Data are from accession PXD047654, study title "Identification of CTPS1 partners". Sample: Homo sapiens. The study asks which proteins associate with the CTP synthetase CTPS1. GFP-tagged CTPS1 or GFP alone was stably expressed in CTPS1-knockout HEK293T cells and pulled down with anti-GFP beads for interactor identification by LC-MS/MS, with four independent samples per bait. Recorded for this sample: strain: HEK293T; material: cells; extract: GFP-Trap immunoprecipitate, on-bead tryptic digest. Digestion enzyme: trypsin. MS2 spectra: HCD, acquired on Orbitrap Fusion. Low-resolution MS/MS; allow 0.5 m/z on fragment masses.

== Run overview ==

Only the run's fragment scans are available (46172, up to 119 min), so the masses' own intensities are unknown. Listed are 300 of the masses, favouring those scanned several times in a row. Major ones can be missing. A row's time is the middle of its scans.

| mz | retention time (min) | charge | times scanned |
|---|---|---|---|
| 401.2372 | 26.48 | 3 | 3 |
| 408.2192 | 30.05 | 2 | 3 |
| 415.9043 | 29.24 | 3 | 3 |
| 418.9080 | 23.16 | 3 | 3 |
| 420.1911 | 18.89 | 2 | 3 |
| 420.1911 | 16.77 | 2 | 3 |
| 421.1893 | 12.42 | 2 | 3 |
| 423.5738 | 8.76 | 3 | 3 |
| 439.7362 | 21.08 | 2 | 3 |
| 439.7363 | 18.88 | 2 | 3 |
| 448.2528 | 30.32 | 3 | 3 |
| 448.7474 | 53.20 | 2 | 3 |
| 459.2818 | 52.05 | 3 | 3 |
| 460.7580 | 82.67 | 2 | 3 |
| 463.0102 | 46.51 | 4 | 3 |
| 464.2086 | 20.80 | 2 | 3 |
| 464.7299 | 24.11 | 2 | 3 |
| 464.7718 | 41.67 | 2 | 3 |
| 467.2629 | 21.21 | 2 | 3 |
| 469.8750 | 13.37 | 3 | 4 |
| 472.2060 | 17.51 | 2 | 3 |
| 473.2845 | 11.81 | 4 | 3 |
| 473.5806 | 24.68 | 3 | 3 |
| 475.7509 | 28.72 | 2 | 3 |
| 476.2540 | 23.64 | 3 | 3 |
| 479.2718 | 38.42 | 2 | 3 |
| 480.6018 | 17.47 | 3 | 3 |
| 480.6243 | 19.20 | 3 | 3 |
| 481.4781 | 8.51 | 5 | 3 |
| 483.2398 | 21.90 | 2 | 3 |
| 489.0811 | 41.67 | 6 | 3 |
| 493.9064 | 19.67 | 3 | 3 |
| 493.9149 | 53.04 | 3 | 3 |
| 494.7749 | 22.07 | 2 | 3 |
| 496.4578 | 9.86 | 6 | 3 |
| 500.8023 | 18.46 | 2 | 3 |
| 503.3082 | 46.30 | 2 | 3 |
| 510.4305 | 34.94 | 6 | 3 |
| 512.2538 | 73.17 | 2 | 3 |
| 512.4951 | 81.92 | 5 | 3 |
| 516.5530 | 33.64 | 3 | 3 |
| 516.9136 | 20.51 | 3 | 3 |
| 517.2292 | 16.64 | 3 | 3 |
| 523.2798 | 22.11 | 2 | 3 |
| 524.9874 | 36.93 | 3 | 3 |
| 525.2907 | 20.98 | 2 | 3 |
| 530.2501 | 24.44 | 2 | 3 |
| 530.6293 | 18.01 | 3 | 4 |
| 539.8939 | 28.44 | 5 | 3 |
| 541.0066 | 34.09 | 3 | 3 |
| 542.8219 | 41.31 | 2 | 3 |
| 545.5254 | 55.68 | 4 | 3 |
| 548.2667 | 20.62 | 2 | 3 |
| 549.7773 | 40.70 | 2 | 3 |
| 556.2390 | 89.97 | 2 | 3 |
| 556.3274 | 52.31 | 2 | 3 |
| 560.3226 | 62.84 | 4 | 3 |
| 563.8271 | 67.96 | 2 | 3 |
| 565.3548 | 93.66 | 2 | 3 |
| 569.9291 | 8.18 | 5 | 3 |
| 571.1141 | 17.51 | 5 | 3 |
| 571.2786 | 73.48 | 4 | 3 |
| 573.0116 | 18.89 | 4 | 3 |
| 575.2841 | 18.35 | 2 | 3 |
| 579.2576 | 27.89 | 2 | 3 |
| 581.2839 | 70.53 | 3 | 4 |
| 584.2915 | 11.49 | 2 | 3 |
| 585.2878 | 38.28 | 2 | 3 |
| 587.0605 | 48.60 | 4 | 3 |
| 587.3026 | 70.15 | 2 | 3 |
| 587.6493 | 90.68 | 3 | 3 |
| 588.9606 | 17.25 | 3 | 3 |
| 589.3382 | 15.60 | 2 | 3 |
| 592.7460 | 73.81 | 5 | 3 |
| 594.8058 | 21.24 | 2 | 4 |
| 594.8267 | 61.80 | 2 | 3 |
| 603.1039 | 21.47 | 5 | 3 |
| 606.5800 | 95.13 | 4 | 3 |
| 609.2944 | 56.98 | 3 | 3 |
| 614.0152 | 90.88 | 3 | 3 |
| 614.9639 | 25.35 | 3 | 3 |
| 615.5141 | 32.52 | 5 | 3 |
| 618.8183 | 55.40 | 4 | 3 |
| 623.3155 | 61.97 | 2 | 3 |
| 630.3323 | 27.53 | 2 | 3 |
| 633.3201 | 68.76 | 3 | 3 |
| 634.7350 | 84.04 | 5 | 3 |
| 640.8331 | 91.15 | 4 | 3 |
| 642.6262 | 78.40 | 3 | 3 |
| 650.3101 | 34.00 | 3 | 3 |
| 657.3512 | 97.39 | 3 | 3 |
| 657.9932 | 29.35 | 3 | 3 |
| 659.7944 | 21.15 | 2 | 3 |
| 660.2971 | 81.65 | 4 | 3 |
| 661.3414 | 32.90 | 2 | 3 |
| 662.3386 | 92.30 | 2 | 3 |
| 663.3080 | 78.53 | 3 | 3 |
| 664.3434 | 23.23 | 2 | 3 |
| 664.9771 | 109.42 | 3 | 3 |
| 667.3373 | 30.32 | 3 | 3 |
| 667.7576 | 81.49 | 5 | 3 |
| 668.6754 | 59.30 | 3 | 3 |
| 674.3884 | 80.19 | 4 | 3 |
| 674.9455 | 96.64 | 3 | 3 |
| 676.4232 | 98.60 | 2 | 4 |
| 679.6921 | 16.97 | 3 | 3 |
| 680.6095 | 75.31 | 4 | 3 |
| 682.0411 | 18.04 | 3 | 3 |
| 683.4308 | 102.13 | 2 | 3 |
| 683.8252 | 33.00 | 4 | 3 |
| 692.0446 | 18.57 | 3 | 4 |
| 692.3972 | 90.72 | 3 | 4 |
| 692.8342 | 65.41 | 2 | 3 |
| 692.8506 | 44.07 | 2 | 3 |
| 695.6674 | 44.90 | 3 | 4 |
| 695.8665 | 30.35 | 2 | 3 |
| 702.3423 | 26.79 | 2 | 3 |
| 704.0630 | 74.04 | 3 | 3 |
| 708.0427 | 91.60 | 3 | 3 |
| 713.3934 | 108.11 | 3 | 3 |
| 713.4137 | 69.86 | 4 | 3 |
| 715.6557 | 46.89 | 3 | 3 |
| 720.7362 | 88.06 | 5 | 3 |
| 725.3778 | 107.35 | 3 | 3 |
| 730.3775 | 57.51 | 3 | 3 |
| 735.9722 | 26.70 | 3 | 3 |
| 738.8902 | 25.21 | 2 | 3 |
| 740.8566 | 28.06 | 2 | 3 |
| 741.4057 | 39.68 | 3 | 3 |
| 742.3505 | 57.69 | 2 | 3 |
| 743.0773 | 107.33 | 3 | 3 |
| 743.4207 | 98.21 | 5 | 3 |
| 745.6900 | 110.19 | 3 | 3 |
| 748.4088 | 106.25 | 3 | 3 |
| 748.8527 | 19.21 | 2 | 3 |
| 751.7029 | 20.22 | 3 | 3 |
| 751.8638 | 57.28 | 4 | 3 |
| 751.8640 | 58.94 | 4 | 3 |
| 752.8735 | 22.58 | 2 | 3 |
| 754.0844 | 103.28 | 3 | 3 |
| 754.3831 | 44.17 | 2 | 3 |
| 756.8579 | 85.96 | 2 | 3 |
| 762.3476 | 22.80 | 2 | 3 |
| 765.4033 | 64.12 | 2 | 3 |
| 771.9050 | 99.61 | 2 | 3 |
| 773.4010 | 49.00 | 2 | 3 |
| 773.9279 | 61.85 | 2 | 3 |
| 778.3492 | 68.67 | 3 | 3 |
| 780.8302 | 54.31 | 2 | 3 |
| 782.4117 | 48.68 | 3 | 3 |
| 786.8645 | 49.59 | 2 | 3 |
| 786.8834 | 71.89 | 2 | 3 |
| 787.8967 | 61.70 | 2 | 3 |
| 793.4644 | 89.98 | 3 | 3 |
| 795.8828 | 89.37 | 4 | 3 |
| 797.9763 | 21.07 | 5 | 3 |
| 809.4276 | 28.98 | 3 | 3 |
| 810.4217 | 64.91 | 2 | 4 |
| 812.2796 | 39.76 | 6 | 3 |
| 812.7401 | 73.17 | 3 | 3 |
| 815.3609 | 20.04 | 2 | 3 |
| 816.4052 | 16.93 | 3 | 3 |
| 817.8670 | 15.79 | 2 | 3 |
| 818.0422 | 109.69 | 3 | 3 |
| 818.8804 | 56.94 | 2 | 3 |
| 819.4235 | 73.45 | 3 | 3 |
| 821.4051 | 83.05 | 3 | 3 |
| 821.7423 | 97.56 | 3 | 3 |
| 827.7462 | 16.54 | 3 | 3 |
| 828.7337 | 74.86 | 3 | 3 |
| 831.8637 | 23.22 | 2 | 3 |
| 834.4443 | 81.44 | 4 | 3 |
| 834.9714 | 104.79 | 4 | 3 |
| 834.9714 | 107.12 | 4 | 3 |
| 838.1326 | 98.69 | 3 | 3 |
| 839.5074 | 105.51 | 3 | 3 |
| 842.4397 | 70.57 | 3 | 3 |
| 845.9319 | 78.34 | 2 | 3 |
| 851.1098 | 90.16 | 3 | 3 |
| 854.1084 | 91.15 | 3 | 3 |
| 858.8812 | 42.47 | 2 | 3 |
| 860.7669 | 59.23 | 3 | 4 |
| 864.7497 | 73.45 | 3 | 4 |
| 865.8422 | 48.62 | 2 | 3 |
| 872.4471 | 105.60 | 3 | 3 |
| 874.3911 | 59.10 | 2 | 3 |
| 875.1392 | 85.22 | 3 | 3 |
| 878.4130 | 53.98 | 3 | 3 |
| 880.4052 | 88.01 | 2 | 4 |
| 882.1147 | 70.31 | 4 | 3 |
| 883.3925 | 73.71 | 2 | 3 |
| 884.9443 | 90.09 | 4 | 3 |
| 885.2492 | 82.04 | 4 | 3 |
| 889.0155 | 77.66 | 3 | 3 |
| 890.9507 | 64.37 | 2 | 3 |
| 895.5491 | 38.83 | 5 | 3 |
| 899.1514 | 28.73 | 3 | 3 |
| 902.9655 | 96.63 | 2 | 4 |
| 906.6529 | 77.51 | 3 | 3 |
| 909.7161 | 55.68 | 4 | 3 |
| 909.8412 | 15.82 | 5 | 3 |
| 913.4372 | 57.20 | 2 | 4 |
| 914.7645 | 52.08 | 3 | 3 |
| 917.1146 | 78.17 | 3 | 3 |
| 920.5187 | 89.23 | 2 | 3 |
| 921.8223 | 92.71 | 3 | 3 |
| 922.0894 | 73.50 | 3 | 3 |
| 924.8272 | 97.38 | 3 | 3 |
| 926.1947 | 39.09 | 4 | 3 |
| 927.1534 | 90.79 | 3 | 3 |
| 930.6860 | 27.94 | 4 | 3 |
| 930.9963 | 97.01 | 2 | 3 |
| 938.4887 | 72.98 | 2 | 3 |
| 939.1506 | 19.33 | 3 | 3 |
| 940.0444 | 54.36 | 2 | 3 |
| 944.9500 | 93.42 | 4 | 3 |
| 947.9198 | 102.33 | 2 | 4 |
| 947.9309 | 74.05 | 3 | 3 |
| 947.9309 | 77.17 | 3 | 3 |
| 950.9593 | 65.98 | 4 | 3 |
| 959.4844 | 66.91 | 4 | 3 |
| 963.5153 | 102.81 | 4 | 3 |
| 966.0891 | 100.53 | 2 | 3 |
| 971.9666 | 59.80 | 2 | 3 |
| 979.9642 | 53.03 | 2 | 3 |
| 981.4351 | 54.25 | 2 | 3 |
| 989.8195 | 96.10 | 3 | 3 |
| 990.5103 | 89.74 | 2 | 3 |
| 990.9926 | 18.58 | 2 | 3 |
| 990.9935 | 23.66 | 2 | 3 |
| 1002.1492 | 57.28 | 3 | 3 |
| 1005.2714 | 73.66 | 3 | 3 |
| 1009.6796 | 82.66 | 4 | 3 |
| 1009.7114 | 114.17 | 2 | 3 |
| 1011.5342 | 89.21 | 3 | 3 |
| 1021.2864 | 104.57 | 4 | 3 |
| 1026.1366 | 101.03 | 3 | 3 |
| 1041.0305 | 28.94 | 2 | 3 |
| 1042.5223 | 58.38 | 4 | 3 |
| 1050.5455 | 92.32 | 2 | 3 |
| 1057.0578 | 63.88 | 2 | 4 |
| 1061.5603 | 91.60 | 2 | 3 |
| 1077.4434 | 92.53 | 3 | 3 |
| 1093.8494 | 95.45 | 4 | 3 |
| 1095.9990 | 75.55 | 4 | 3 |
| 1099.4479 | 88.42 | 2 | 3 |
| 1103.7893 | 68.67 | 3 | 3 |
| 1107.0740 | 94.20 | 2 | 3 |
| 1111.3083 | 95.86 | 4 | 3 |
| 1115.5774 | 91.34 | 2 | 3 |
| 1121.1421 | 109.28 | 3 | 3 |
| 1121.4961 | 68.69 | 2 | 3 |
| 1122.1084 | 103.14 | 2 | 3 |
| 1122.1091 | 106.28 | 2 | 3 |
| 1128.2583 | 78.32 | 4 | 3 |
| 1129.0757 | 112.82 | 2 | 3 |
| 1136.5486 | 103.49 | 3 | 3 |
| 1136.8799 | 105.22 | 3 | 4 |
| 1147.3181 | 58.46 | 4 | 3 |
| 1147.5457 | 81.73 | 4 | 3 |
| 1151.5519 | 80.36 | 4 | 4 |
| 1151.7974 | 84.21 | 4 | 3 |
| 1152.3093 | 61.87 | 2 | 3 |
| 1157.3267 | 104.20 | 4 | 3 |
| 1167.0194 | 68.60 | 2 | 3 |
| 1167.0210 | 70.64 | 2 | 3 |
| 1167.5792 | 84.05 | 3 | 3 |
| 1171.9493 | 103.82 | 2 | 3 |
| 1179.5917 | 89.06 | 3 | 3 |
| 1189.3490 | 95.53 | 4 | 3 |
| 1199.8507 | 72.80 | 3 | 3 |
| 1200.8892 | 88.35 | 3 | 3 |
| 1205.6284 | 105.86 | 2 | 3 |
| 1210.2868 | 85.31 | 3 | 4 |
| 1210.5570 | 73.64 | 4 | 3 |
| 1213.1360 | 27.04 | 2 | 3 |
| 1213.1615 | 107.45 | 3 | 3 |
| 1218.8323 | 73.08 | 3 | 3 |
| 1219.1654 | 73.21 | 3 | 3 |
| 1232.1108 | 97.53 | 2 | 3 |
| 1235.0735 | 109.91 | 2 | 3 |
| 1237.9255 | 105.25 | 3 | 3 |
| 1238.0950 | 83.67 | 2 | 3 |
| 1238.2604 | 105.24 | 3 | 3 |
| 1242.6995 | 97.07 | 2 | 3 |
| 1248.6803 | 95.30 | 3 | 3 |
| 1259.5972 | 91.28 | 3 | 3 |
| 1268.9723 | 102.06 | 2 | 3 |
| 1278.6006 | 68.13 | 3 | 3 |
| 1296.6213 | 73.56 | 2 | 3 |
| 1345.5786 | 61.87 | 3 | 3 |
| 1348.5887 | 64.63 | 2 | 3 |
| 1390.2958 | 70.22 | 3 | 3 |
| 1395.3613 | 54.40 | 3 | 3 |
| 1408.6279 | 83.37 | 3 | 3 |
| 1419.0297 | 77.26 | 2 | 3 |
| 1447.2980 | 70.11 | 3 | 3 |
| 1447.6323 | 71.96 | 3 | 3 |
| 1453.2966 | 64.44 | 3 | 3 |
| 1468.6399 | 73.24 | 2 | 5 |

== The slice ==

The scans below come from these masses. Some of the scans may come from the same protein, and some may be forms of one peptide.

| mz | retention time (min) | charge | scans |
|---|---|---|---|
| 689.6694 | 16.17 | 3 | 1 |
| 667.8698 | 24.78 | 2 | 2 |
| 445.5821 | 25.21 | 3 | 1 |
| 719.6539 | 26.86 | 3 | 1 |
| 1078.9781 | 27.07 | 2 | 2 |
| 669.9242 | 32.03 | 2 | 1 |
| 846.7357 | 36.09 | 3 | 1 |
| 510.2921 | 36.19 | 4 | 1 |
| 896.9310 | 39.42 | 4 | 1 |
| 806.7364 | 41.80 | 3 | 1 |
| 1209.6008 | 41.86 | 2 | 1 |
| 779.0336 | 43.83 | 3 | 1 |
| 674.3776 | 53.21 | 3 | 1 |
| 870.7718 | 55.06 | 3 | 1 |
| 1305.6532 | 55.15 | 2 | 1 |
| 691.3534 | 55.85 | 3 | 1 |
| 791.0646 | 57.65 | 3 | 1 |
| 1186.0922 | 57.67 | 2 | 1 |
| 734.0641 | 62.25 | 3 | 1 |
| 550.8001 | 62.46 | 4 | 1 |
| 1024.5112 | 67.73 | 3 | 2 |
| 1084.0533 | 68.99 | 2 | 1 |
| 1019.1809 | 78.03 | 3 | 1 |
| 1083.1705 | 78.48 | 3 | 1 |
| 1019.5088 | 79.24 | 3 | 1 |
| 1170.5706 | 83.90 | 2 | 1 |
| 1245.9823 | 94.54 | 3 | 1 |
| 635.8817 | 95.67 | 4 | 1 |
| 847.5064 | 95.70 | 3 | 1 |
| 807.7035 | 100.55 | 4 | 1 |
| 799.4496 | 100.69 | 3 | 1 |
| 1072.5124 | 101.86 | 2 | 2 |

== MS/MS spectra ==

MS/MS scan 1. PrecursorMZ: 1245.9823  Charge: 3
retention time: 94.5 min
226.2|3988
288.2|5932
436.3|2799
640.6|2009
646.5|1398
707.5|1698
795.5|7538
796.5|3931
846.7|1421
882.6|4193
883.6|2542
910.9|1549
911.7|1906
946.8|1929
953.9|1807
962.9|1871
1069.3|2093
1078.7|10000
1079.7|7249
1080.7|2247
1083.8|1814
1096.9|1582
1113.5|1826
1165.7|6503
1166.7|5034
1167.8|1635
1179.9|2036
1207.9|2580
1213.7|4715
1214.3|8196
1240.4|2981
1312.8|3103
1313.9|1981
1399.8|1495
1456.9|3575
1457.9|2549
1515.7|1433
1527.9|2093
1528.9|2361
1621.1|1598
Match: ISAPQPIPSNRIDTTSSASWVAGSFSPVSPPVVDLR
How sure: 0.90
What each peak is:
288.2  y2
707.5  b7
795.5  y7
796.5  y7 isotope
882.6  y8
953.9  b19-H2O++ or b19-NH3++
962.9  b19++
1078.7  y10
1079.7  y10 isotope
1165.7  y11
1166.7  y11 isotope
1240.4  parent-H2O+++
1312.8  y12
1313.9  y12 isotope
1399.8  y13
1456.9  y14
1457.9  y14 isotope
1515.7  y29++
1527.9  y15
1528.9  y15 isotope

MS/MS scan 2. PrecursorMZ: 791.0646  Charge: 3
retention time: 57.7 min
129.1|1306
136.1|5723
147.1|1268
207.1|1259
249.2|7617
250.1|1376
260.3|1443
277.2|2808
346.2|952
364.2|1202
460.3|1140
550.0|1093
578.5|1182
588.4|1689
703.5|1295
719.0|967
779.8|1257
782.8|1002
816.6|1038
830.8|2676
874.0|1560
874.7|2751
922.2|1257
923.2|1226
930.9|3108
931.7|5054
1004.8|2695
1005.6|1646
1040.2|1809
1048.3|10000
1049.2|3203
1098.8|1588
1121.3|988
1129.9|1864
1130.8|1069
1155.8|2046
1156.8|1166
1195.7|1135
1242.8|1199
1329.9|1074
Match: IYSFNSTNDSSGPANLDKSILK
How sure: 0.99
What each peak is:
136.1  Imm-Y
147.1  y1
249.2  a2
260.3  y2
277.2  b2
346.2  b3-H2O
364.2  b3
460.3  y4
550.0  y10++
578.5  y11++
588.4  y5
703.5  y6
779.8  y15++
816.6  y7
830.8  y16++
874.0  y17++
922.2  y18-H2O++
930.9  y18++
1004.8  y19++
1048.3  y20++
1098.8  y10
1129.9  y21++
1155.8  y11
1156.8  y11 isotope
1242.8  y12
1329.9  y13

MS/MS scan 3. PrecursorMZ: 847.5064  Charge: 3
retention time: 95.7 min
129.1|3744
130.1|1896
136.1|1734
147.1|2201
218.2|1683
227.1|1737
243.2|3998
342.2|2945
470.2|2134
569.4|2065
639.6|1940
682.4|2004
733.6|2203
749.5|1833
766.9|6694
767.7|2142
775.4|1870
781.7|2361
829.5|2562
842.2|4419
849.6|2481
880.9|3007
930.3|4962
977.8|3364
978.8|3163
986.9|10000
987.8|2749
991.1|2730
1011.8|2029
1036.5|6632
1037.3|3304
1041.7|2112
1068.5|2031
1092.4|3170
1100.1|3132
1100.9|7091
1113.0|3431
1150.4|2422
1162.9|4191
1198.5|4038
Match: [Acetyl]-AEVQVLVLDGRGHLLGRLAAIVAK
How sure: 0.90
What each peak is:
129.1  y1-H2O
147.1  y1
218.2  y2
243.2  b2
342.2  b3
470.2  b4
569.4  b5
682.4  b6
766.9  y15++
775.4  b22+++
781.7  b7
880.9  y17++
930.3  y18++
986.9  y19++
1011.8  y10 or b19-H2O++
1036.5  y20++
1100.1  y21++
1113.0  b21++

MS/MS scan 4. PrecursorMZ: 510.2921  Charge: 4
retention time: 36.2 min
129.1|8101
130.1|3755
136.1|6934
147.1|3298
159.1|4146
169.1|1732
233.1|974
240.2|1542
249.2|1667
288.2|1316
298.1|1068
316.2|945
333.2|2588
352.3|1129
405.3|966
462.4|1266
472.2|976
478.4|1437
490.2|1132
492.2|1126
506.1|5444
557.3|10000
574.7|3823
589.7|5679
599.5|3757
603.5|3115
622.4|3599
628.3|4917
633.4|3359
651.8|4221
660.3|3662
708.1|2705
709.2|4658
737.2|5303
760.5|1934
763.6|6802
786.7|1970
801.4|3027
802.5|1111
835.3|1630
Match: QQLPVFKHRDSIVETLK
How sure: 0.90
What each peak is:
129.1  y1-H2O or b2++
147.1  y1
240.2  b2-NH3
472.2  y4-H2O
490.2  y4
506.1  parent-H2O++++
557.3  y14+++
599.5  y10++
737.2  y12++
786.7  y13++
835.3  y14++

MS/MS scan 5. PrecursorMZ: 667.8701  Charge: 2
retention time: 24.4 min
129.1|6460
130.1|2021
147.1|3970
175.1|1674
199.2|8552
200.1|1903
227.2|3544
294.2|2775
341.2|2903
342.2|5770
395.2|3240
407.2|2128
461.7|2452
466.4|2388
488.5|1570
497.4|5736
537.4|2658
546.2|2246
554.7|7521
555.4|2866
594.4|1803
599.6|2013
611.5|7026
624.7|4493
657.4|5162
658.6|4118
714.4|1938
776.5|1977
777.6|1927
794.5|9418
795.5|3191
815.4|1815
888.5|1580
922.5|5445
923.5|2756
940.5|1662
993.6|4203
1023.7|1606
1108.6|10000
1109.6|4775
Match: LLDAKEQAATFK
How sure: 0.99
What each peak is:
129.1  y1-H2O
147.1  y1
199.2  a2
227.2  b2
294.2  y2
342.2  b3
395.2  y3
461.7  y8++ or b9-H2O++
466.4  y4
488.5  y9-H2O++
497.4  y9++
537.4  y5
554.7  y10++
611.5  y11++
658.6  parent-H2O++
776.5  y7-H2O
794.5  y7
795.5  y7 isotope
922.5  y8
940.5  b9
993.6  y9
1023.7  b10-H2O
1108.6  y10
1109.6  y10 isotope

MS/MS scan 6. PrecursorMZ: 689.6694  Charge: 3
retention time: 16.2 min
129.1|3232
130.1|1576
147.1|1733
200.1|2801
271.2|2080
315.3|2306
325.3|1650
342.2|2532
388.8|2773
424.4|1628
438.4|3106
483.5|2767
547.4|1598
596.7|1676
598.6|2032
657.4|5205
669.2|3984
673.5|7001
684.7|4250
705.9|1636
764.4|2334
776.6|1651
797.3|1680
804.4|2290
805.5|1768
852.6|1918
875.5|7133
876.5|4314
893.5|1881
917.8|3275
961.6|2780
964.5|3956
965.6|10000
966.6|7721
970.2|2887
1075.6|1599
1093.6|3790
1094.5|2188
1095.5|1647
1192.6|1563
Match: TERGNVFAVEAENREMSK
How sure: 0.99
What each peak is:
129.1  y1-H2O
147.1  y1
438.4  b8++
547.4  y9++
596.7  y10++
657.4  b6
705.9  y12++
764.4  y6
804.4  b7
875.5  b8
876.5  b8 isotope
893.5  y7
917.8  b16++
964.5  y8
1075.6  y9-H2O or a10
1093.6  y9
1094.5  y9 isotope
1192.6  y10

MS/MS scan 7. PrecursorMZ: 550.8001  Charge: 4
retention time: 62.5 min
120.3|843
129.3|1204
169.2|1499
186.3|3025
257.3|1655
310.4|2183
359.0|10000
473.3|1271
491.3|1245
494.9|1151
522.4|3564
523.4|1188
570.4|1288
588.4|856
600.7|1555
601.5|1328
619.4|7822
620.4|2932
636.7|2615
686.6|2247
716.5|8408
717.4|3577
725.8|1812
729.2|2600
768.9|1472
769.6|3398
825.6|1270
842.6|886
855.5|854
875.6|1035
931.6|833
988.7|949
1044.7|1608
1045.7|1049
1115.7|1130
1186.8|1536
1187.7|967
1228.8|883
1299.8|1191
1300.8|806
Match: GQAALDRLKVFDGIPPPYDK
How sure: 0.90
What each peak is:
120.3  Imm-F
129.3  y1-H2O or b3++
169.2  b2-NH3
186.3  b2
257.3  b3
310.4  y5++ or b4-H2O
359.0  y6++
522.4  y4
523.4  y4 isotope
600.7  b11++
619.4  y5
620.4  y5 isotope
686.6  b13++
716.5  y6
717.4  y6 isotope
825.6  b8

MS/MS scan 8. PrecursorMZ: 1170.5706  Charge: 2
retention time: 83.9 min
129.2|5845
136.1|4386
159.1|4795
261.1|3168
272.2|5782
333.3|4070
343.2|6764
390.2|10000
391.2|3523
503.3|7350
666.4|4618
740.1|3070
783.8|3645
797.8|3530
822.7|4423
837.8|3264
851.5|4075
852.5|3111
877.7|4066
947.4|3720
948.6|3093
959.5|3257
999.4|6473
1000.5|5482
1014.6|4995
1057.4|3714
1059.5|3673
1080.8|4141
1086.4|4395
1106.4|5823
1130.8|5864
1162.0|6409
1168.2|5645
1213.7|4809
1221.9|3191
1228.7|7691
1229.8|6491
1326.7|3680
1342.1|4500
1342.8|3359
Match: SALAMADSDHLTIYNAYLGWK
How sure: 0.99
What each peak is:
129.2  y1-H2O
136.1  Imm-Y
272.2  b3
333.3  y2
343.2  b4
390.2  y3
391.2  y3 isotope
503.3  y4
666.4  y5
740.1  y12++
851.5  y7
999.4  b10
1014.6  y8
1213.7  b12
1228.7  y10
1229.8  y10 isotope
1326.7  b13

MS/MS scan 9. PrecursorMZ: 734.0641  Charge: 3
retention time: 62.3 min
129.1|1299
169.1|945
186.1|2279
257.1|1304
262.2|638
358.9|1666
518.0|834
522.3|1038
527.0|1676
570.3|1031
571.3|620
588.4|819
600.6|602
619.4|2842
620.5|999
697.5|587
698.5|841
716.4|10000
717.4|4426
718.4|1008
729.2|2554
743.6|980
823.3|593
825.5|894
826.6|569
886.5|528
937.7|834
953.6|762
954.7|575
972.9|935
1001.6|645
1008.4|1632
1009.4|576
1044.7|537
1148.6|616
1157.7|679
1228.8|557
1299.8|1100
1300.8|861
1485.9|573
The same neutral mass as scan 7, at another charge and at about the same time. Shared peaks include scan 7's b2, b3, b8, b11++, y4, y5, y6 and y6++.
Match: GQAALDRLKVFDGIPPPYDK
How sure: 0.99
What each peak is:
129.1  y1-H2O or b3++
169.1  b2-NH3
186.1  b2
257.1  b3
262.2  y2
358.9  y6++
518.0  b10-H2O++
522.3  y4
527.0  b10++
600.6  b11++
619.4  y5
620.5  y5 isotope
698.5  y6-H2O
716.4  y6
717.4  y6 isotope
823.3  y14++
825.5  b8
826.6  b8 isotope
886.5  y8
953.6  b9
954.7  b9 isotope
972.9  y17++
1001.6  y9
1008.4  y18++
1148.6  y10

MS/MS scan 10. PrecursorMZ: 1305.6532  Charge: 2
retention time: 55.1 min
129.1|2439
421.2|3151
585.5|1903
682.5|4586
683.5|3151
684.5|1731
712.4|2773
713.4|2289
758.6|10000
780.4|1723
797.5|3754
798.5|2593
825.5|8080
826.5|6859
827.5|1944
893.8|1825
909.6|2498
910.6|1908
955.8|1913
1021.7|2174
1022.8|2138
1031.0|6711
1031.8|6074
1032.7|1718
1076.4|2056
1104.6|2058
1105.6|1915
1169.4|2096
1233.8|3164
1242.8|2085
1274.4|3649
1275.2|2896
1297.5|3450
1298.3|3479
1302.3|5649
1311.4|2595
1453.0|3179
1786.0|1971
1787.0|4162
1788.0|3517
Match: KYQEYIPVQTGAHADLNPFYQK
How sure: 0.90
What each peak is:
129.1  y1-H2O
585.5  y4
682.5  y5
712.4  b5
758.6  b13++
797.5  a6
825.5  b6
893.8  y16++
909.6  y7
1021.7  b8
1233.8  b10-NH3
1786.0  y16

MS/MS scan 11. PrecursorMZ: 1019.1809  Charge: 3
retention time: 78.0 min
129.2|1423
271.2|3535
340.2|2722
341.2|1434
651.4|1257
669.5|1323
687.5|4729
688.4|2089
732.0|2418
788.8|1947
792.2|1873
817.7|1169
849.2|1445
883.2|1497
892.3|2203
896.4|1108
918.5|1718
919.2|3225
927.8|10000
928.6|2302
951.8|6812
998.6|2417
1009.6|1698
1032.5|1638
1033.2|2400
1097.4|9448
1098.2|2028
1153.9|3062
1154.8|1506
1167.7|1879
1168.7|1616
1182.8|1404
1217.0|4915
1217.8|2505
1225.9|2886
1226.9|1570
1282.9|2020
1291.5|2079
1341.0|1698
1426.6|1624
Match: GDSVSKLPKGPSENGELSAPLELGSMVNGVS
How sure: 0.90
What each peak is:
651.4  b20+++
669.5  b7-H2O
687.5  b7
688.4  b7 isotope
732.0  b22+++
788.8  b24+++
792.2  b16++
817.7  b25+++
883.2  b18-H2O++
892.3  b18++
927.8  b19++
1032.5  b21++
1097.4  b22++
1153.9  b23++ or b12
1217.0  b25-H2O++
1225.9  b25++
1282.9  b13
1291.5  b26++
1341.0  b27++
1426.6  b29++

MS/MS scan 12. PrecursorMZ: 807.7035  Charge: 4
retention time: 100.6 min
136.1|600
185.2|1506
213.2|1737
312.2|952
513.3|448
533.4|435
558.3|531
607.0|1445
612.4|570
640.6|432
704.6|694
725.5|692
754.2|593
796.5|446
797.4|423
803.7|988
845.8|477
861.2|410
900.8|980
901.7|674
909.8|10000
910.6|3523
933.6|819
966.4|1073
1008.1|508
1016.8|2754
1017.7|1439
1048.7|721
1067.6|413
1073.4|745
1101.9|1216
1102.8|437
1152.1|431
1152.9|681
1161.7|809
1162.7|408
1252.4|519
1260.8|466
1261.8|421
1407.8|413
Match: IVLATNIAETGITIPDVVFVIDTGRTKENK
How sure: 0.99
What each peak is:
185.2  a2
213.2  b2
607.0  y16+++
612.4  b6
704.6  y12++
725.5  b7
796.5  b8
861.2  y15++
900.8  y16-H2O++
909.8  y16++
933.6  y8
966.4  y17++
1016.8  y18++
1048.7  y9
1073.4  y19++
1101.9  y20++
1152.1  y21++
1161.7  y10
1162.7  y10 isotope
1252.4  y23++
1260.8  y11
1261.8  y11 isotope
1407.8  y12

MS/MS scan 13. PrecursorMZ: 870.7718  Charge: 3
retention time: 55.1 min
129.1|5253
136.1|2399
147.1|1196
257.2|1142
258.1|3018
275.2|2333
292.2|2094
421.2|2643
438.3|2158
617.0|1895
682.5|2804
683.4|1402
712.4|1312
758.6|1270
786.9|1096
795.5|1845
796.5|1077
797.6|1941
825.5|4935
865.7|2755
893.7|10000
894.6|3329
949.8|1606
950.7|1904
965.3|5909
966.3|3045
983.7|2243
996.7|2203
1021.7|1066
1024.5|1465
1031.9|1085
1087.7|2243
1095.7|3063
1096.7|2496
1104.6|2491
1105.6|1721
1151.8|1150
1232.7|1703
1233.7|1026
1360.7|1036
Same neutral mass as scan 10, at another charge and at about the same time. The peaks in common include that scan's b5, b6, b8, b13++, y5 and y16++.
Match: KYQEYIPVQTGAHADLNPFYQK
How sure: 0.99
What each peak is:
129.1  y1-H2O
136.1  Imm-Y
147.1  y1
257.2  y2-H2O
292.2  b2
421.2  y3-NH3
438.3  y3
617.0  y10++ or b10-H2O++
682.5  y5
683.4  y5 isotope
712.4  b5
758.6  b13++
795.5  y14++
797.6  a6
825.5  b6
893.7  y16++
965.3  b17++
1021.7  b8
1024.5  y8
1031.9  y18++
1095.7  y9
1096.7  y9 isotope
1360.7  y12

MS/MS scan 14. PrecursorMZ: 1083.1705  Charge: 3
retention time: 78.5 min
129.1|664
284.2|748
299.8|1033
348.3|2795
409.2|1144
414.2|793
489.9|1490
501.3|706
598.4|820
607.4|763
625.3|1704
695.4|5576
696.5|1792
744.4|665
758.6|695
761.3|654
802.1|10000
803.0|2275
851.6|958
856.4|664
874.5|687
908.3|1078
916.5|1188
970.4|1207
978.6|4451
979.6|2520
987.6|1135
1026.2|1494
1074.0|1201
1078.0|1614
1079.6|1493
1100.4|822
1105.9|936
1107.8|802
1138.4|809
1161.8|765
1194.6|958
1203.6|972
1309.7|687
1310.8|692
Match: PDSNPYSLLDTSEPEPPVDSEPGEPPPASAR
How sure: 0.99
What each peak is:
299.8  y6++
348.3  y7++
414.2  b4
489.9  y10++
501.3  y5
598.4  y6
695.4  y7
696.5  y7 isotope
761.3  b7
802.1  y16++
856.4  b8-H2O
874.5  b8
978.6  y10
987.6  b9
1074.0  y21++
1107.8  y11
1194.6  y12
1203.6  b11
1309.7  y13
1310.8  y13 isotope

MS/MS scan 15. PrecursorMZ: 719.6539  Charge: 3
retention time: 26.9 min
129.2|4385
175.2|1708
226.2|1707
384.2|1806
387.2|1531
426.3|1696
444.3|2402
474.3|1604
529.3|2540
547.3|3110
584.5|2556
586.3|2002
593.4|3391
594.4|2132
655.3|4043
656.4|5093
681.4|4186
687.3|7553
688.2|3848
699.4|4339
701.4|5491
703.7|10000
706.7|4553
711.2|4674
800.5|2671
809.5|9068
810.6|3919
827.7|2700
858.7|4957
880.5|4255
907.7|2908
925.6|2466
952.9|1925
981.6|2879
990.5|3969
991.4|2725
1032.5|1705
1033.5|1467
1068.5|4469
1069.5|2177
Match: TGGPAYGPSSDVSTASETESEK
How sure: 0.90
What each peak is:
129.2  y1-H2O
384.2  b5
474.3  y4-H2O
529.3  b6-H2O
547.3  b6
584.5  y11++
586.3  b7-H2O
593.4  y5
701.4  b8
809.5  y7
810.6  y7 isotope
880.5  y8
981.6  y9
990.5  b11
991.4  b11 isotope
1068.5  y10
1069.5  y10 isotope

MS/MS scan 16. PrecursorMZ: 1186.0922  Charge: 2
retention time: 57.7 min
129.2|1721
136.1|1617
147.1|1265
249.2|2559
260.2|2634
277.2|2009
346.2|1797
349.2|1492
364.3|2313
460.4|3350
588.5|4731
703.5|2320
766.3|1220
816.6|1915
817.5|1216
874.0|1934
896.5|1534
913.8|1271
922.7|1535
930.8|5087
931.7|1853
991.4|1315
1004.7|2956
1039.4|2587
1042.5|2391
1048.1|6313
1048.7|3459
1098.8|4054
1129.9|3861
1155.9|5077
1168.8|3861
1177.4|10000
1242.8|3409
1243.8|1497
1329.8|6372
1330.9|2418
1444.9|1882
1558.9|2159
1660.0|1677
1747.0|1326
Same neutral mass as scan 2, at another charge and at about the same time. Recurring here: that scan's y10, y11, y12, y13, y17++, y19++, y20++ and y21++.
Match: IYSFNSTNDSSGPANLDKSILK
How sure: 0.99
What each peak is:
129.2  y1-H2O
136.1  Imm-Y
147.1  y1
249.2  a2
260.2  y2
277.2  b2
346.2  b3-H2O
364.3  b3
460.4  y4
588.5  y5
703.5  y6
816.6  y7
817.5  y7 isotope
874.0  y17++
930.8  y8 or y18++
1004.7  y19++
1042.5  b9
1048.1  y20++
1098.8  y10
1129.9  y21++
1155.9  y11
1177.4  parent-H2O++
1242.8  y12
1243.8  y12 isotope
1329.8  y13
1330.9  y13 isotope
1444.9  y14
1558.9  y15
1660.0  y16
1747.0  y17

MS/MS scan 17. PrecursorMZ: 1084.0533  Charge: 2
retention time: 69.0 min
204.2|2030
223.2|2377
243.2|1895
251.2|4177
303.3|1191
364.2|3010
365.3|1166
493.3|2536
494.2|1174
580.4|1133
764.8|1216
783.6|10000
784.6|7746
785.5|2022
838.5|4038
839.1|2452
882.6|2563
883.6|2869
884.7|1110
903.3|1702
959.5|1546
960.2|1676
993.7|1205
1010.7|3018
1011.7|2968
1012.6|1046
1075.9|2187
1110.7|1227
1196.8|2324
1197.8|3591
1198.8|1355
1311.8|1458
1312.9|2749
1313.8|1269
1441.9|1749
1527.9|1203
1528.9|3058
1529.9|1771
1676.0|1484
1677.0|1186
Match: SYLEFSEDSVQVPRNLVGK
How sure: 0.99
What each peak is:
204.2  y2
223.2  a2
251.2  b2
303.3  y3
364.2  b3
493.3  b4
764.8  y14++
783.6  y7
882.6  y8
993.7  y9-NH3
1010.7  y9
1075.9  parent-NH3++
1196.8  y11
1311.8  y12
1527.9  y14

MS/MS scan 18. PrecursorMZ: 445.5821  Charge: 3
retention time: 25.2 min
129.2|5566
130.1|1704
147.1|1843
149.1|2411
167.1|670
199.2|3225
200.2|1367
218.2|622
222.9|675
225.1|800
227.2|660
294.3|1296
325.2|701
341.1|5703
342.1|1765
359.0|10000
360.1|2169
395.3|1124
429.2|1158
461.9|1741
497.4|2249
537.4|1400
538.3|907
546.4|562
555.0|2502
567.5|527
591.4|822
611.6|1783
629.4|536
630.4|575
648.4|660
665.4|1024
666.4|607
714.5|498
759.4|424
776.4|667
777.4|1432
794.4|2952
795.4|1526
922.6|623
The same neutral mass as scan 5, in a different charge state. Recurring here: scan 5's y1, y2, y3, y5, y7, y9++, y10++ and y11++.
Match: LLDAKEQAATFK
How sure: 0.99
What each peak is:
129.2  y1-H2O
147.1  y1
199.2  a2
227.2  b2
294.3  y2
395.3  y3
461.9  y8++ or b9-H2O++
497.4  y9++
537.4  y5
555.0  y10++
611.6  y11++
648.4  y6-NH3
665.4  y6
776.4  y7-H2O
777.4  y7-NH3
794.4  y7
795.4  y7 isotope

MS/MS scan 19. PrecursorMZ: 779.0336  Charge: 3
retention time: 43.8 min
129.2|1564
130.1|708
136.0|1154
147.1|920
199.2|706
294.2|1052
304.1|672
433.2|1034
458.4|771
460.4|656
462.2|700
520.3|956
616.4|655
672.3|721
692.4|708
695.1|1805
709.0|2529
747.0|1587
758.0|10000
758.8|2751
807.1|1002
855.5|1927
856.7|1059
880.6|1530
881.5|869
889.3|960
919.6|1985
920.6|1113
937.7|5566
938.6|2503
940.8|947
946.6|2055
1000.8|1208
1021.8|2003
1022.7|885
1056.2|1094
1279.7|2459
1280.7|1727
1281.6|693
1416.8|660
Match: FQREMETLEDHPVFNPAM[Oxidation]K
How sure: 0.99
What each peak is:
129.2  y1-H2O
147.1  y1
294.2  y2
460.4  y8++
462.2  y4
692.4  b5
709.0  b11++
758.0  y13++
807.1  b13++
880.6  b14++
919.6  y8
920.6  y8 isotope
937.7  b15++
1021.8  b17++ or y17-H2O++
1279.7  b10
1280.7  b10 isotope
1416.8  b11

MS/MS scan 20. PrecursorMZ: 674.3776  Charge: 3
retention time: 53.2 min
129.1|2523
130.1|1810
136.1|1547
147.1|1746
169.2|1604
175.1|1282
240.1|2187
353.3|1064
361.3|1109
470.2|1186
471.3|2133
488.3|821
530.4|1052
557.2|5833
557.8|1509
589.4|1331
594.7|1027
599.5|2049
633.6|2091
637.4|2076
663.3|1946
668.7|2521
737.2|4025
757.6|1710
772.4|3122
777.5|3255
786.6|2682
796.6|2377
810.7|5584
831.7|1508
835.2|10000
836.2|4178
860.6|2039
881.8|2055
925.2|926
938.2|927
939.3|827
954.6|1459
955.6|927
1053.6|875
Against scan 4, this peptide measures about 17.03 Da lighter. Recurring here: that scan's y1, y10++, y12++, y13++, y14++ and y14+++.
Match: [Gln->pyro-Glu]-QQLPVFKHRDSIVETLK
How sure: 0.99
What each peak is:
129.1  y1-H2O
147.1  y1
240.1  b2
353.3  b3
361.3  y3
557.2  y14+++
589.4  y5
594.7  y15+++
599.5  y10++
637.4  y16+++
663.3  y11++
668.7  parent-H2O+++
737.2  y12++
757.6  b13-H2O++
772.4  y7-NH3
777.5  y13-H2O++
786.6  y13++
796.6  a7
835.2  y14++
881.8  b15++
938.2  b16++

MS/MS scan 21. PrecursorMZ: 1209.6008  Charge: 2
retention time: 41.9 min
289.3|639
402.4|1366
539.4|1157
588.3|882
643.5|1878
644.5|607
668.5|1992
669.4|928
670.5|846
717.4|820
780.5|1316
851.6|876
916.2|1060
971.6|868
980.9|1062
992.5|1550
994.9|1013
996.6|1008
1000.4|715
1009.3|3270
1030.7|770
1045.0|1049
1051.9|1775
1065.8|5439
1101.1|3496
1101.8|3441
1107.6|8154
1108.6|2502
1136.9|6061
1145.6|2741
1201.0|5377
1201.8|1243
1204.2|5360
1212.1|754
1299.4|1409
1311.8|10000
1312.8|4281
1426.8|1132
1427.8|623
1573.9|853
Match: SLEEEEKFDPNERYLHLAAK
How sure: 0.99
What each peak is:
289.3  y3
402.4  y4
539.4  y5
588.3  b5
717.4  b6
851.6  y14++
916.2  y15++
971.6  y8
980.9  y16++
992.5  b8
1009.3  b16++
1045.0  y17++
1065.8  b17++
1101.1  b18++
1107.6  b9
1108.6  b9 isotope
1136.9  b19++
1201.0  parent-H2O++
1311.8  y11
1312.8  y11 isotope
1426.8  y12
1427.8  y12 isotope
1573.9  y13

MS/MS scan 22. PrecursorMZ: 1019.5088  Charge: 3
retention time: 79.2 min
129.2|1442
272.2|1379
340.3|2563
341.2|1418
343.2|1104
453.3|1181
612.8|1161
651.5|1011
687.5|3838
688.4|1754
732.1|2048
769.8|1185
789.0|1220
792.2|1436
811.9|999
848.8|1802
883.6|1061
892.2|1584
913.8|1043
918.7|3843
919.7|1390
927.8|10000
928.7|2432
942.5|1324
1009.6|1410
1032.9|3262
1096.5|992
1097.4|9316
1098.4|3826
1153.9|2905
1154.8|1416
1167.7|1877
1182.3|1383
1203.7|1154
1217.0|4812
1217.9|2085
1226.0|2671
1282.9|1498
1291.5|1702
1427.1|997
Relative to scan 11, the neutral mass is about 0.98 Da heavier. The peaks in common include scan 11's b7, b13, b21++, b22++, b24+++ and b29++.
Match: GDSVSKLPKGPSEN[Deamidated]GELSAPLELGSMVNGVS
How sure: 0.50
Also possible: other 0.50
What each peak is:
687.5  b7
688.4  b7 isotope
789.0  b24+++
883.6  b18-H2O++
1032.9  b21++
1097.4  b22++
1153.9  b12
1154.8  b12 isotope
1282.9  b13
1427.1  b29++

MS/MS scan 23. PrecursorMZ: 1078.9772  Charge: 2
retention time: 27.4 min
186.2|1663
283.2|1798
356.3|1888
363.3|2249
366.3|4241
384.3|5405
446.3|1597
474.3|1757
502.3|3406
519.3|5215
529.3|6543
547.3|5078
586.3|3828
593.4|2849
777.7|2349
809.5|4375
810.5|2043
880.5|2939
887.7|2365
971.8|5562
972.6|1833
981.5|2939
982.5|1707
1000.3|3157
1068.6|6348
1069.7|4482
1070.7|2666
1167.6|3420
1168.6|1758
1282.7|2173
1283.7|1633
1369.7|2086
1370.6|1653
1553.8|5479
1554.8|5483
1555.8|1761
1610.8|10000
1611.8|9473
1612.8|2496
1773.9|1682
The same neutral mass as scan 15, in a different charge state. Recurring here: that scan's b5, b6, y5, y7, y8, y9 and y10.
Match: TGGPAYGPSSDVSTASETESEK
How sure: 0.99
What each peak is:
356.3  a5
363.3  y3
366.3  b5-H2O
384.3  b5
474.3  y4-H2O
519.3  a6
529.3  b6-H2O
547.3  b6
586.3  b7-H2O
593.4  y5
777.7  y15++
809.5  y7
810.5  y7 isotope
880.5  y8
887.7  y17++
971.8  y19++
981.5  y9
982.5  y9 isotope
1000.3  y20++
1068.6  y10
1069.7  y10 isotope
1167.6  y11
1168.6  y11 isotope
1282.7  y12
1283.7  y12 isotope
1369.7  y13
1370.6  y13 isotope
1553.8  y15
1554.8  y15 isotope
1610.8  y16
1611.8  y16 isotope
1773.9  y17

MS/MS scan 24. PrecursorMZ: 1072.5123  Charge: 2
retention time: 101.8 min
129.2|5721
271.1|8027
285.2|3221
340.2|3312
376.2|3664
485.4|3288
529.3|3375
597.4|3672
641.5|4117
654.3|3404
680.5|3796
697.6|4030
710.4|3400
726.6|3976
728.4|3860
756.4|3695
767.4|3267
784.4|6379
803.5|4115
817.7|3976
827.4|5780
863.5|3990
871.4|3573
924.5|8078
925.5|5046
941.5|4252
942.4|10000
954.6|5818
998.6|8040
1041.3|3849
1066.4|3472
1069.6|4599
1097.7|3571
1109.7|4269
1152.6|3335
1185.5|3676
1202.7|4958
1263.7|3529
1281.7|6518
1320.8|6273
Match: GPSENGELSAPLELGSMVNGVS
How sure: 0.90
What each peak is:
376.2  y4
485.4  b5
654.3  b7-NH3
756.4  a8
767.4  b8-NH3
784.4  b8
863.5  y9
871.4  b9
924.5  b10-H2O
925.5  b10-H2O isotope
942.4  b10
1152.6  b12
1202.7  y12
1281.7  b13

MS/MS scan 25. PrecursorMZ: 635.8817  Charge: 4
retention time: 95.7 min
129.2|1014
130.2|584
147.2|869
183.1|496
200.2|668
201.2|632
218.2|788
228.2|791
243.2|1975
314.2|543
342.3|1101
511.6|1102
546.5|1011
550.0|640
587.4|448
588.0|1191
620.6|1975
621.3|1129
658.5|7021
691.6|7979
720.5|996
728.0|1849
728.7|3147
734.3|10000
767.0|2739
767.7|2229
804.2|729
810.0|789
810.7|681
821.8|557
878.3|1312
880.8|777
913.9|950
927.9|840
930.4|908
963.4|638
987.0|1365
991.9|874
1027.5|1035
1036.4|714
Same neutral mass as scan 3, at another charge and at about the same time. Shared peaks include that scan's b2, b3, y1, y2, y18++, y19++ and y20++.
Match: [Acetyl]-AEVQVLVLDGRGHLLGRLAAIVAK
How sure: 0.99
What each peak is:
129.2  y1-H2O
147.2  y1
200.2  y2-H2O
218.2  y2
243.2  b2
314.2  a3
342.3  b3
511.6  y15+++
550.0  y16+++
620.6  y18+++
658.5  y19+++
810.0  y23+++
930.4  y18++
987.0  y19++
1027.5  y20-H2O++
1036.4  y20++

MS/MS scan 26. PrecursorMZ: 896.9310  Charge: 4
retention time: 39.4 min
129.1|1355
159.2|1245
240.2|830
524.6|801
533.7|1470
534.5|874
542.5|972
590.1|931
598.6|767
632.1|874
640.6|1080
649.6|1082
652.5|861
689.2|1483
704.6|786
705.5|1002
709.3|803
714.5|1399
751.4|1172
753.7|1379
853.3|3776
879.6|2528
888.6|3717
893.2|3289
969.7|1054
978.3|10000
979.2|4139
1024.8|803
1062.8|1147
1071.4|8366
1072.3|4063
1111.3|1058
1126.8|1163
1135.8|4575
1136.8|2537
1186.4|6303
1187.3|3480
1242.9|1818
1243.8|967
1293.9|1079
Match: QQEEKQQTTLTEWYSAQENSFKPESQRQR
How sure: 0.90
What each peak is:
129.1  b2++
159.2  Imm-W
240.2  b2-NH3
632.1  y10++
652.5  y16+++
689.2  y11++
714.5  y17+++
853.3  y14++
888.6  b14-H2O++
978.3  y16++
1071.4  y17++
1126.8  y18-H2O++
1135.8  y18++
1186.4  y19++
1242.9  y20++

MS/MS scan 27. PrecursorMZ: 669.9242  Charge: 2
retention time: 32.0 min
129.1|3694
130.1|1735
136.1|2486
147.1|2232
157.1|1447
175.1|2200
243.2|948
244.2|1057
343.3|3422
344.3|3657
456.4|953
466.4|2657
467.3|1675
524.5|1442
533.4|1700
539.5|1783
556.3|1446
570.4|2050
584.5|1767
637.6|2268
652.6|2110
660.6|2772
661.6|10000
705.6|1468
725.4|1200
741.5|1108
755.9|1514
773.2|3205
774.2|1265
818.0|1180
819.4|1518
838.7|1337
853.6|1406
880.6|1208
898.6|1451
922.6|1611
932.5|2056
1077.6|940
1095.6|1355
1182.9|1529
Match: RMVVPAALKVVR
How sure: 0.99
What each peak is:
129.1  a1
157.1  y1-H2O
175.1  y1
343.3  y6++
533.4  b10++
725.4  b7
838.7  b8
853.6  y8
1182.9  y11

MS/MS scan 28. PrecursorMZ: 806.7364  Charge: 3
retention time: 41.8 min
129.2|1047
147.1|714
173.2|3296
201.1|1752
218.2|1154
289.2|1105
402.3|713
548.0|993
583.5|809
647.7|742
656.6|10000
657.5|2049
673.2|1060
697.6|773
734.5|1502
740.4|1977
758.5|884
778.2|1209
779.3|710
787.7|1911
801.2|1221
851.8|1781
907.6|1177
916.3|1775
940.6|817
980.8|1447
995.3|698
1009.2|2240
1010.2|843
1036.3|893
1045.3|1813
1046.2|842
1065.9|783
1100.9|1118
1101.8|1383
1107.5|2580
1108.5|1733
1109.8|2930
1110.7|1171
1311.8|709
The same neutral mass as scan 21, in a different charge state and at about the same time. Recurring here: scan 21's b17++, y3, y4, y11, y14++, y15++, y16++ and y17++.
Match: SLEEEEKFDPNERYLHLAAK
How sure: 0.99
What each peak is:
129.2  y1-H2O
147.1  y1
173.2  a2
201.1  b2
218.2  y2
289.2  y3
402.3  y4
656.6  y11++
673.2  b16+++
740.4  y18+++
787.7  y13++
801.2  parent-H2O+++
851.8  y14++
916.3  y15++
940.6  b15++
980.8  y16++
1009.2  b16++
1036.3  y17-H2O++
1045.3  y17++
1065.9  b17++
1107.5  b9
1108.5  b9 isotope
1109.8  y18++
1311.8  y11

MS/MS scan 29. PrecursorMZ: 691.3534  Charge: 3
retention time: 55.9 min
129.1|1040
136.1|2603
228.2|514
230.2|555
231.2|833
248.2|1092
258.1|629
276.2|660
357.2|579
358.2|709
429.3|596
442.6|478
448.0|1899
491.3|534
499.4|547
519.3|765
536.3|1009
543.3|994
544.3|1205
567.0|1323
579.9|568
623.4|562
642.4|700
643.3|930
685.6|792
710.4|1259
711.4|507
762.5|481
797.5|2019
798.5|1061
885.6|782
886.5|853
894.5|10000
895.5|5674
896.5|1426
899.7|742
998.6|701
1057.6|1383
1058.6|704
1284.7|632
Match: QFVADVKNLYPSSSPYTR
How sure: 0.90
What each peak is:
136.1  Imm-Y
248.2  a2
357.2  b3-H2O
358.2  b3-NH3
429.3  b4-NH3
448.0  y8++
499.4  b9-H2O++
519.3  y4-NH3
536.3  y4
543.3  b5-H2O or y14+++
544.3  b5-NH3
567.0  y15+++
623.4  y5
642.4  b6-H2O
685.6  parent-H2O+++
710.4  y6
711.4  y6 isotope
797.5  y7
798.5  y7 isotope
885.6  b8-NH3
894.5  y8
895.5  y8 isotope
998.6  b9-NH3
1057.6  y9
1058.6  y9 isotope
1284.7  y11

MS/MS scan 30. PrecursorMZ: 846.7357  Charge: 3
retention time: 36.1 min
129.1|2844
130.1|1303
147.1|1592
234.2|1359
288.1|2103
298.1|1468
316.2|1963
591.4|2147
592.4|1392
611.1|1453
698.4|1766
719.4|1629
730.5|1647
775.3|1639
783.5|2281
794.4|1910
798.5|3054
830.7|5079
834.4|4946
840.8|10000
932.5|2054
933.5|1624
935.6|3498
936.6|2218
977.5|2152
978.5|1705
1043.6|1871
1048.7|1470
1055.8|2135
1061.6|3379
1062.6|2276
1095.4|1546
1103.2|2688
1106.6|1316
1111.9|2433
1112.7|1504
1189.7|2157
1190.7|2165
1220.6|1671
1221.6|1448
Match: EWILRYAEQQNEEEKNENSK via the M+1 peak
How sure: 0.98
What each peak is:
129.1  y1-H2O
147.1  y1
234.2  y2
288.1  a2
298.1  b2-H2O
316.2  b2
591.4  y5
611.1  y10++
698.4  b5
719.4  y6
794.4  y13-H2O++
840.8  parent-H2O+++
932.5  b7
977.5  y8
978.5  y8 isotope
1043.6  b8-H2O
1061.6  b8
1062.6  b8 isotope
1095.4  b17++
1106.6  y9
1111.9  y18++
1189.7  b9
1220.6  y10
1221.6  y10 isotope

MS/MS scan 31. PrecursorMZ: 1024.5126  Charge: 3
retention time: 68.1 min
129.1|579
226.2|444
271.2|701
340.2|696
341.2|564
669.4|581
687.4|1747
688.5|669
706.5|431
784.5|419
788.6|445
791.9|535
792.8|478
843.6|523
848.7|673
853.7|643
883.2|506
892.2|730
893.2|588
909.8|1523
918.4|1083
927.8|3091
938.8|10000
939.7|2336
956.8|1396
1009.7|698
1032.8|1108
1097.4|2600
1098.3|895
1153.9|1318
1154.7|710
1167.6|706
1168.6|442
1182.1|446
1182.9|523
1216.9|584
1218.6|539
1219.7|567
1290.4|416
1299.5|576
Relative to scan 11, the neutral mass is about 16.00 Da heavier. The peaks in common include scan 11's b7, b16++, b18++, b19++, b21++ and b22++. Shifted by that mass, divided by the ion's charge: scan 11's b26++ to 1299.5.
Match: GDSVSKLPKGPSENGELSAPLELGSM[Oxidation]VNGVS
How sure: 0.90
What each peak is:
669.4  b7-H2O
687.4  b7
688.5  b7 isotope
784.5  b8
791.9  b16++
848.7  b17++
892.2  b18++
918.4  b19-H2O++
927.8  b19++
956.8  b29+++
1032.8  b21++
1097.4  b22++
1153.9  b23++
1182.1  b24++
1218.6  y12
1299.5  b26++

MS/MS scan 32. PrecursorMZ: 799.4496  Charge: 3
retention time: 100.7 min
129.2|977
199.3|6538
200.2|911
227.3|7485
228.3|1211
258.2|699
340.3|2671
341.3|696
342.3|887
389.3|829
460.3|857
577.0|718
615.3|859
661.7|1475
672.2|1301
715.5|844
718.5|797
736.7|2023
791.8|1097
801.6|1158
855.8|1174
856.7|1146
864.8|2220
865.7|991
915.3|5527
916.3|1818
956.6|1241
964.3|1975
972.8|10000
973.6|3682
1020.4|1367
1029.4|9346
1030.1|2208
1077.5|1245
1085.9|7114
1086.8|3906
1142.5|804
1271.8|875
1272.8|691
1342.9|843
Match: LLLLDTQQEAGMLLRQLANQK
How sure: 0.99
What each peak is:
129.2  y1-H2O
199.3  a2
227.3  b2
258.2  y2-NH3
340.3  b3
389.3  y3
460.3  y4
577.0  y15+++
672.2  y12++
736.7  y13++
864.8  y15++
915.3  y16++
972.8  y17++
1029.4  y18++
1085.9  y19++
1142.5  y20++
1271.8  y11
1272.8  y11 isotope
1342.9  y12

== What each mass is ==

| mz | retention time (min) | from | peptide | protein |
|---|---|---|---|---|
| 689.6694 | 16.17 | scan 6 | TERGNVFAVEAENREMSK | YTHDC2 |
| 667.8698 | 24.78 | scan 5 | LLDAKEQAATFK | DHX29 |
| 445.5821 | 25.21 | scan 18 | LLDAKEQAATFK | DHX29 |
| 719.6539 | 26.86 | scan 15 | TGGPAYGPSSDVSTASETESEK | FXR2 |
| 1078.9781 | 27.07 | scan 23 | TGGPAYGPSSDVSTASETESEK | FXR2 |
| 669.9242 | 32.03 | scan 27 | RMVVPAALKVVR | RPL13A (or a close relative) |
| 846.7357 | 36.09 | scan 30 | EWILRYAEQQNEEEKNENSK via the M+1 peak | DHX29 |
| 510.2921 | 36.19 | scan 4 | QQLPVFKHRDSIVETLK | DHX29 |
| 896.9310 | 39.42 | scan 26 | QQEEKQQTTLTEWYSAQENSFKPESQRQR | YTHDC2 |
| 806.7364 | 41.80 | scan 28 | SLEEEEKFDPNERYLHLAAK | DHX29 |
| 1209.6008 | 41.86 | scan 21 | SLEEEEKFDPNERYLHLAAK | DHX29 |
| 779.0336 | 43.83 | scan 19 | FQREMETLEDHPVFNPAM[Oxidation]K | DHX29 |
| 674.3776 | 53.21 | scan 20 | [Gln->pyro-Glu]-QQLPVFKHRDSIVETLK | DHX29 |
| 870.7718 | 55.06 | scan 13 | KYQEYIPVQTGAHADLNPFYQK | DHX29 |
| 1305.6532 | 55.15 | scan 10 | KYQEYIPVQTGAHADLNPFYQK | DHX29 |
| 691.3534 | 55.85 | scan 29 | QFVADVKNLYPSSSPYTR | SUGT1 |
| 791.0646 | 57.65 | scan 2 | IYSFNSTNDSSGPANLDKSILK | DHX29 |
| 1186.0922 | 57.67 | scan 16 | IYSFNSTNDSSGPANLDKSILK | DHX29 |
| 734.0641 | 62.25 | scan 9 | GQAALDRLKVFDGIPPPYDK | RPL13A |
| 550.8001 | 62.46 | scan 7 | GQAALDRLKVFDGIPPPYDK | RPL13A |
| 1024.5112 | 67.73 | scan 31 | GDSVSKLPKGPSENGELSAPLELGSM[Oxidation]VNGVS | FXR2 |
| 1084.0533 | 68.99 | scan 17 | SYLEFSEDSVQVPRNLVGK | FXR2 |
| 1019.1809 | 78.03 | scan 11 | GDSVSKLPKGPSENGELSAPLELGSMVNGVS | FXR2 |
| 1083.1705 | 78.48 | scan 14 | PDSNPYSLLDTSEPEPPVDSEPGEPPPASAR | FXR2 |
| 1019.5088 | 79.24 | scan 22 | GDSVSKLPKGPSEN[Deamidated]GELSAPLELGSMVNGVS (uncertain) | FXR2, if the peptide is right |
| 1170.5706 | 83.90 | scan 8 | SALAMADSDHLTIYNAYLGWK | DHX29 |
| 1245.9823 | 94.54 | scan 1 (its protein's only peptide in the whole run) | ISAPQPIPSNRIDTTSSASWVAGSFSPVSPPVVDLR | IBTK (rests on one peptide) |
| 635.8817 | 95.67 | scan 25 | [Acetyl]-AEVQVLVLDGRGHLLGRLAAIVAK | RPL13A |
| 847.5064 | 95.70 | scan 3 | [Acetyl]-AEVQVLVLDGRGHLLGRLAAIVAK | RPL13A |
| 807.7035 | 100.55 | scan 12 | IVLATNIAETGITIPDVVFVIDTGRTKENK | DHX29 |
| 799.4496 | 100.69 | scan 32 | LLLLDTQQEAGMLLRQLANQK | TSR1 |
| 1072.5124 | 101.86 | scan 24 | GPSENGELSAPLELGSMVNGVS | FXR2 |

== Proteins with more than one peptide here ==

- Scans 2, 4, 5, 8, 10, 12, 13, 16, 18, 19, 20, 21, 28 and 30: 9 peptides of ATP-dependent RNA helicase DHX29 (DHX29, Q7Z478). These scans cover residues 66-87, 231-282, 300-318, 570-586, 807-828, 926-955 and 1126-1146 of its 1369 residues.
- Scans 3, 7, 9, 25 and 27: 3 peptides of Large ribosomal subunit protein uL13 (RPL13A, P40429). These scans cover residues 2-25, 95-114 and 117-128 of its 203 residues. 1 of the peptides could also come from a close relative.
- Scans 6 and 26: 2 peptides of 3'-5' RNA helicase YTHDC2 (YTHDC2, Q9H6S0). These scans cover residues 148-165 and 402-430 of its 1430 residues.
- Scans 11, 14, 15, 17, 23, 24 and 31: 5 peptides of RNA-binding protein FXR2 (FXR2, P51116). These scans cover residues 287-305, 438-459, 514-544 and 643-673 of its 673 residues. Scan 22 may belong here too.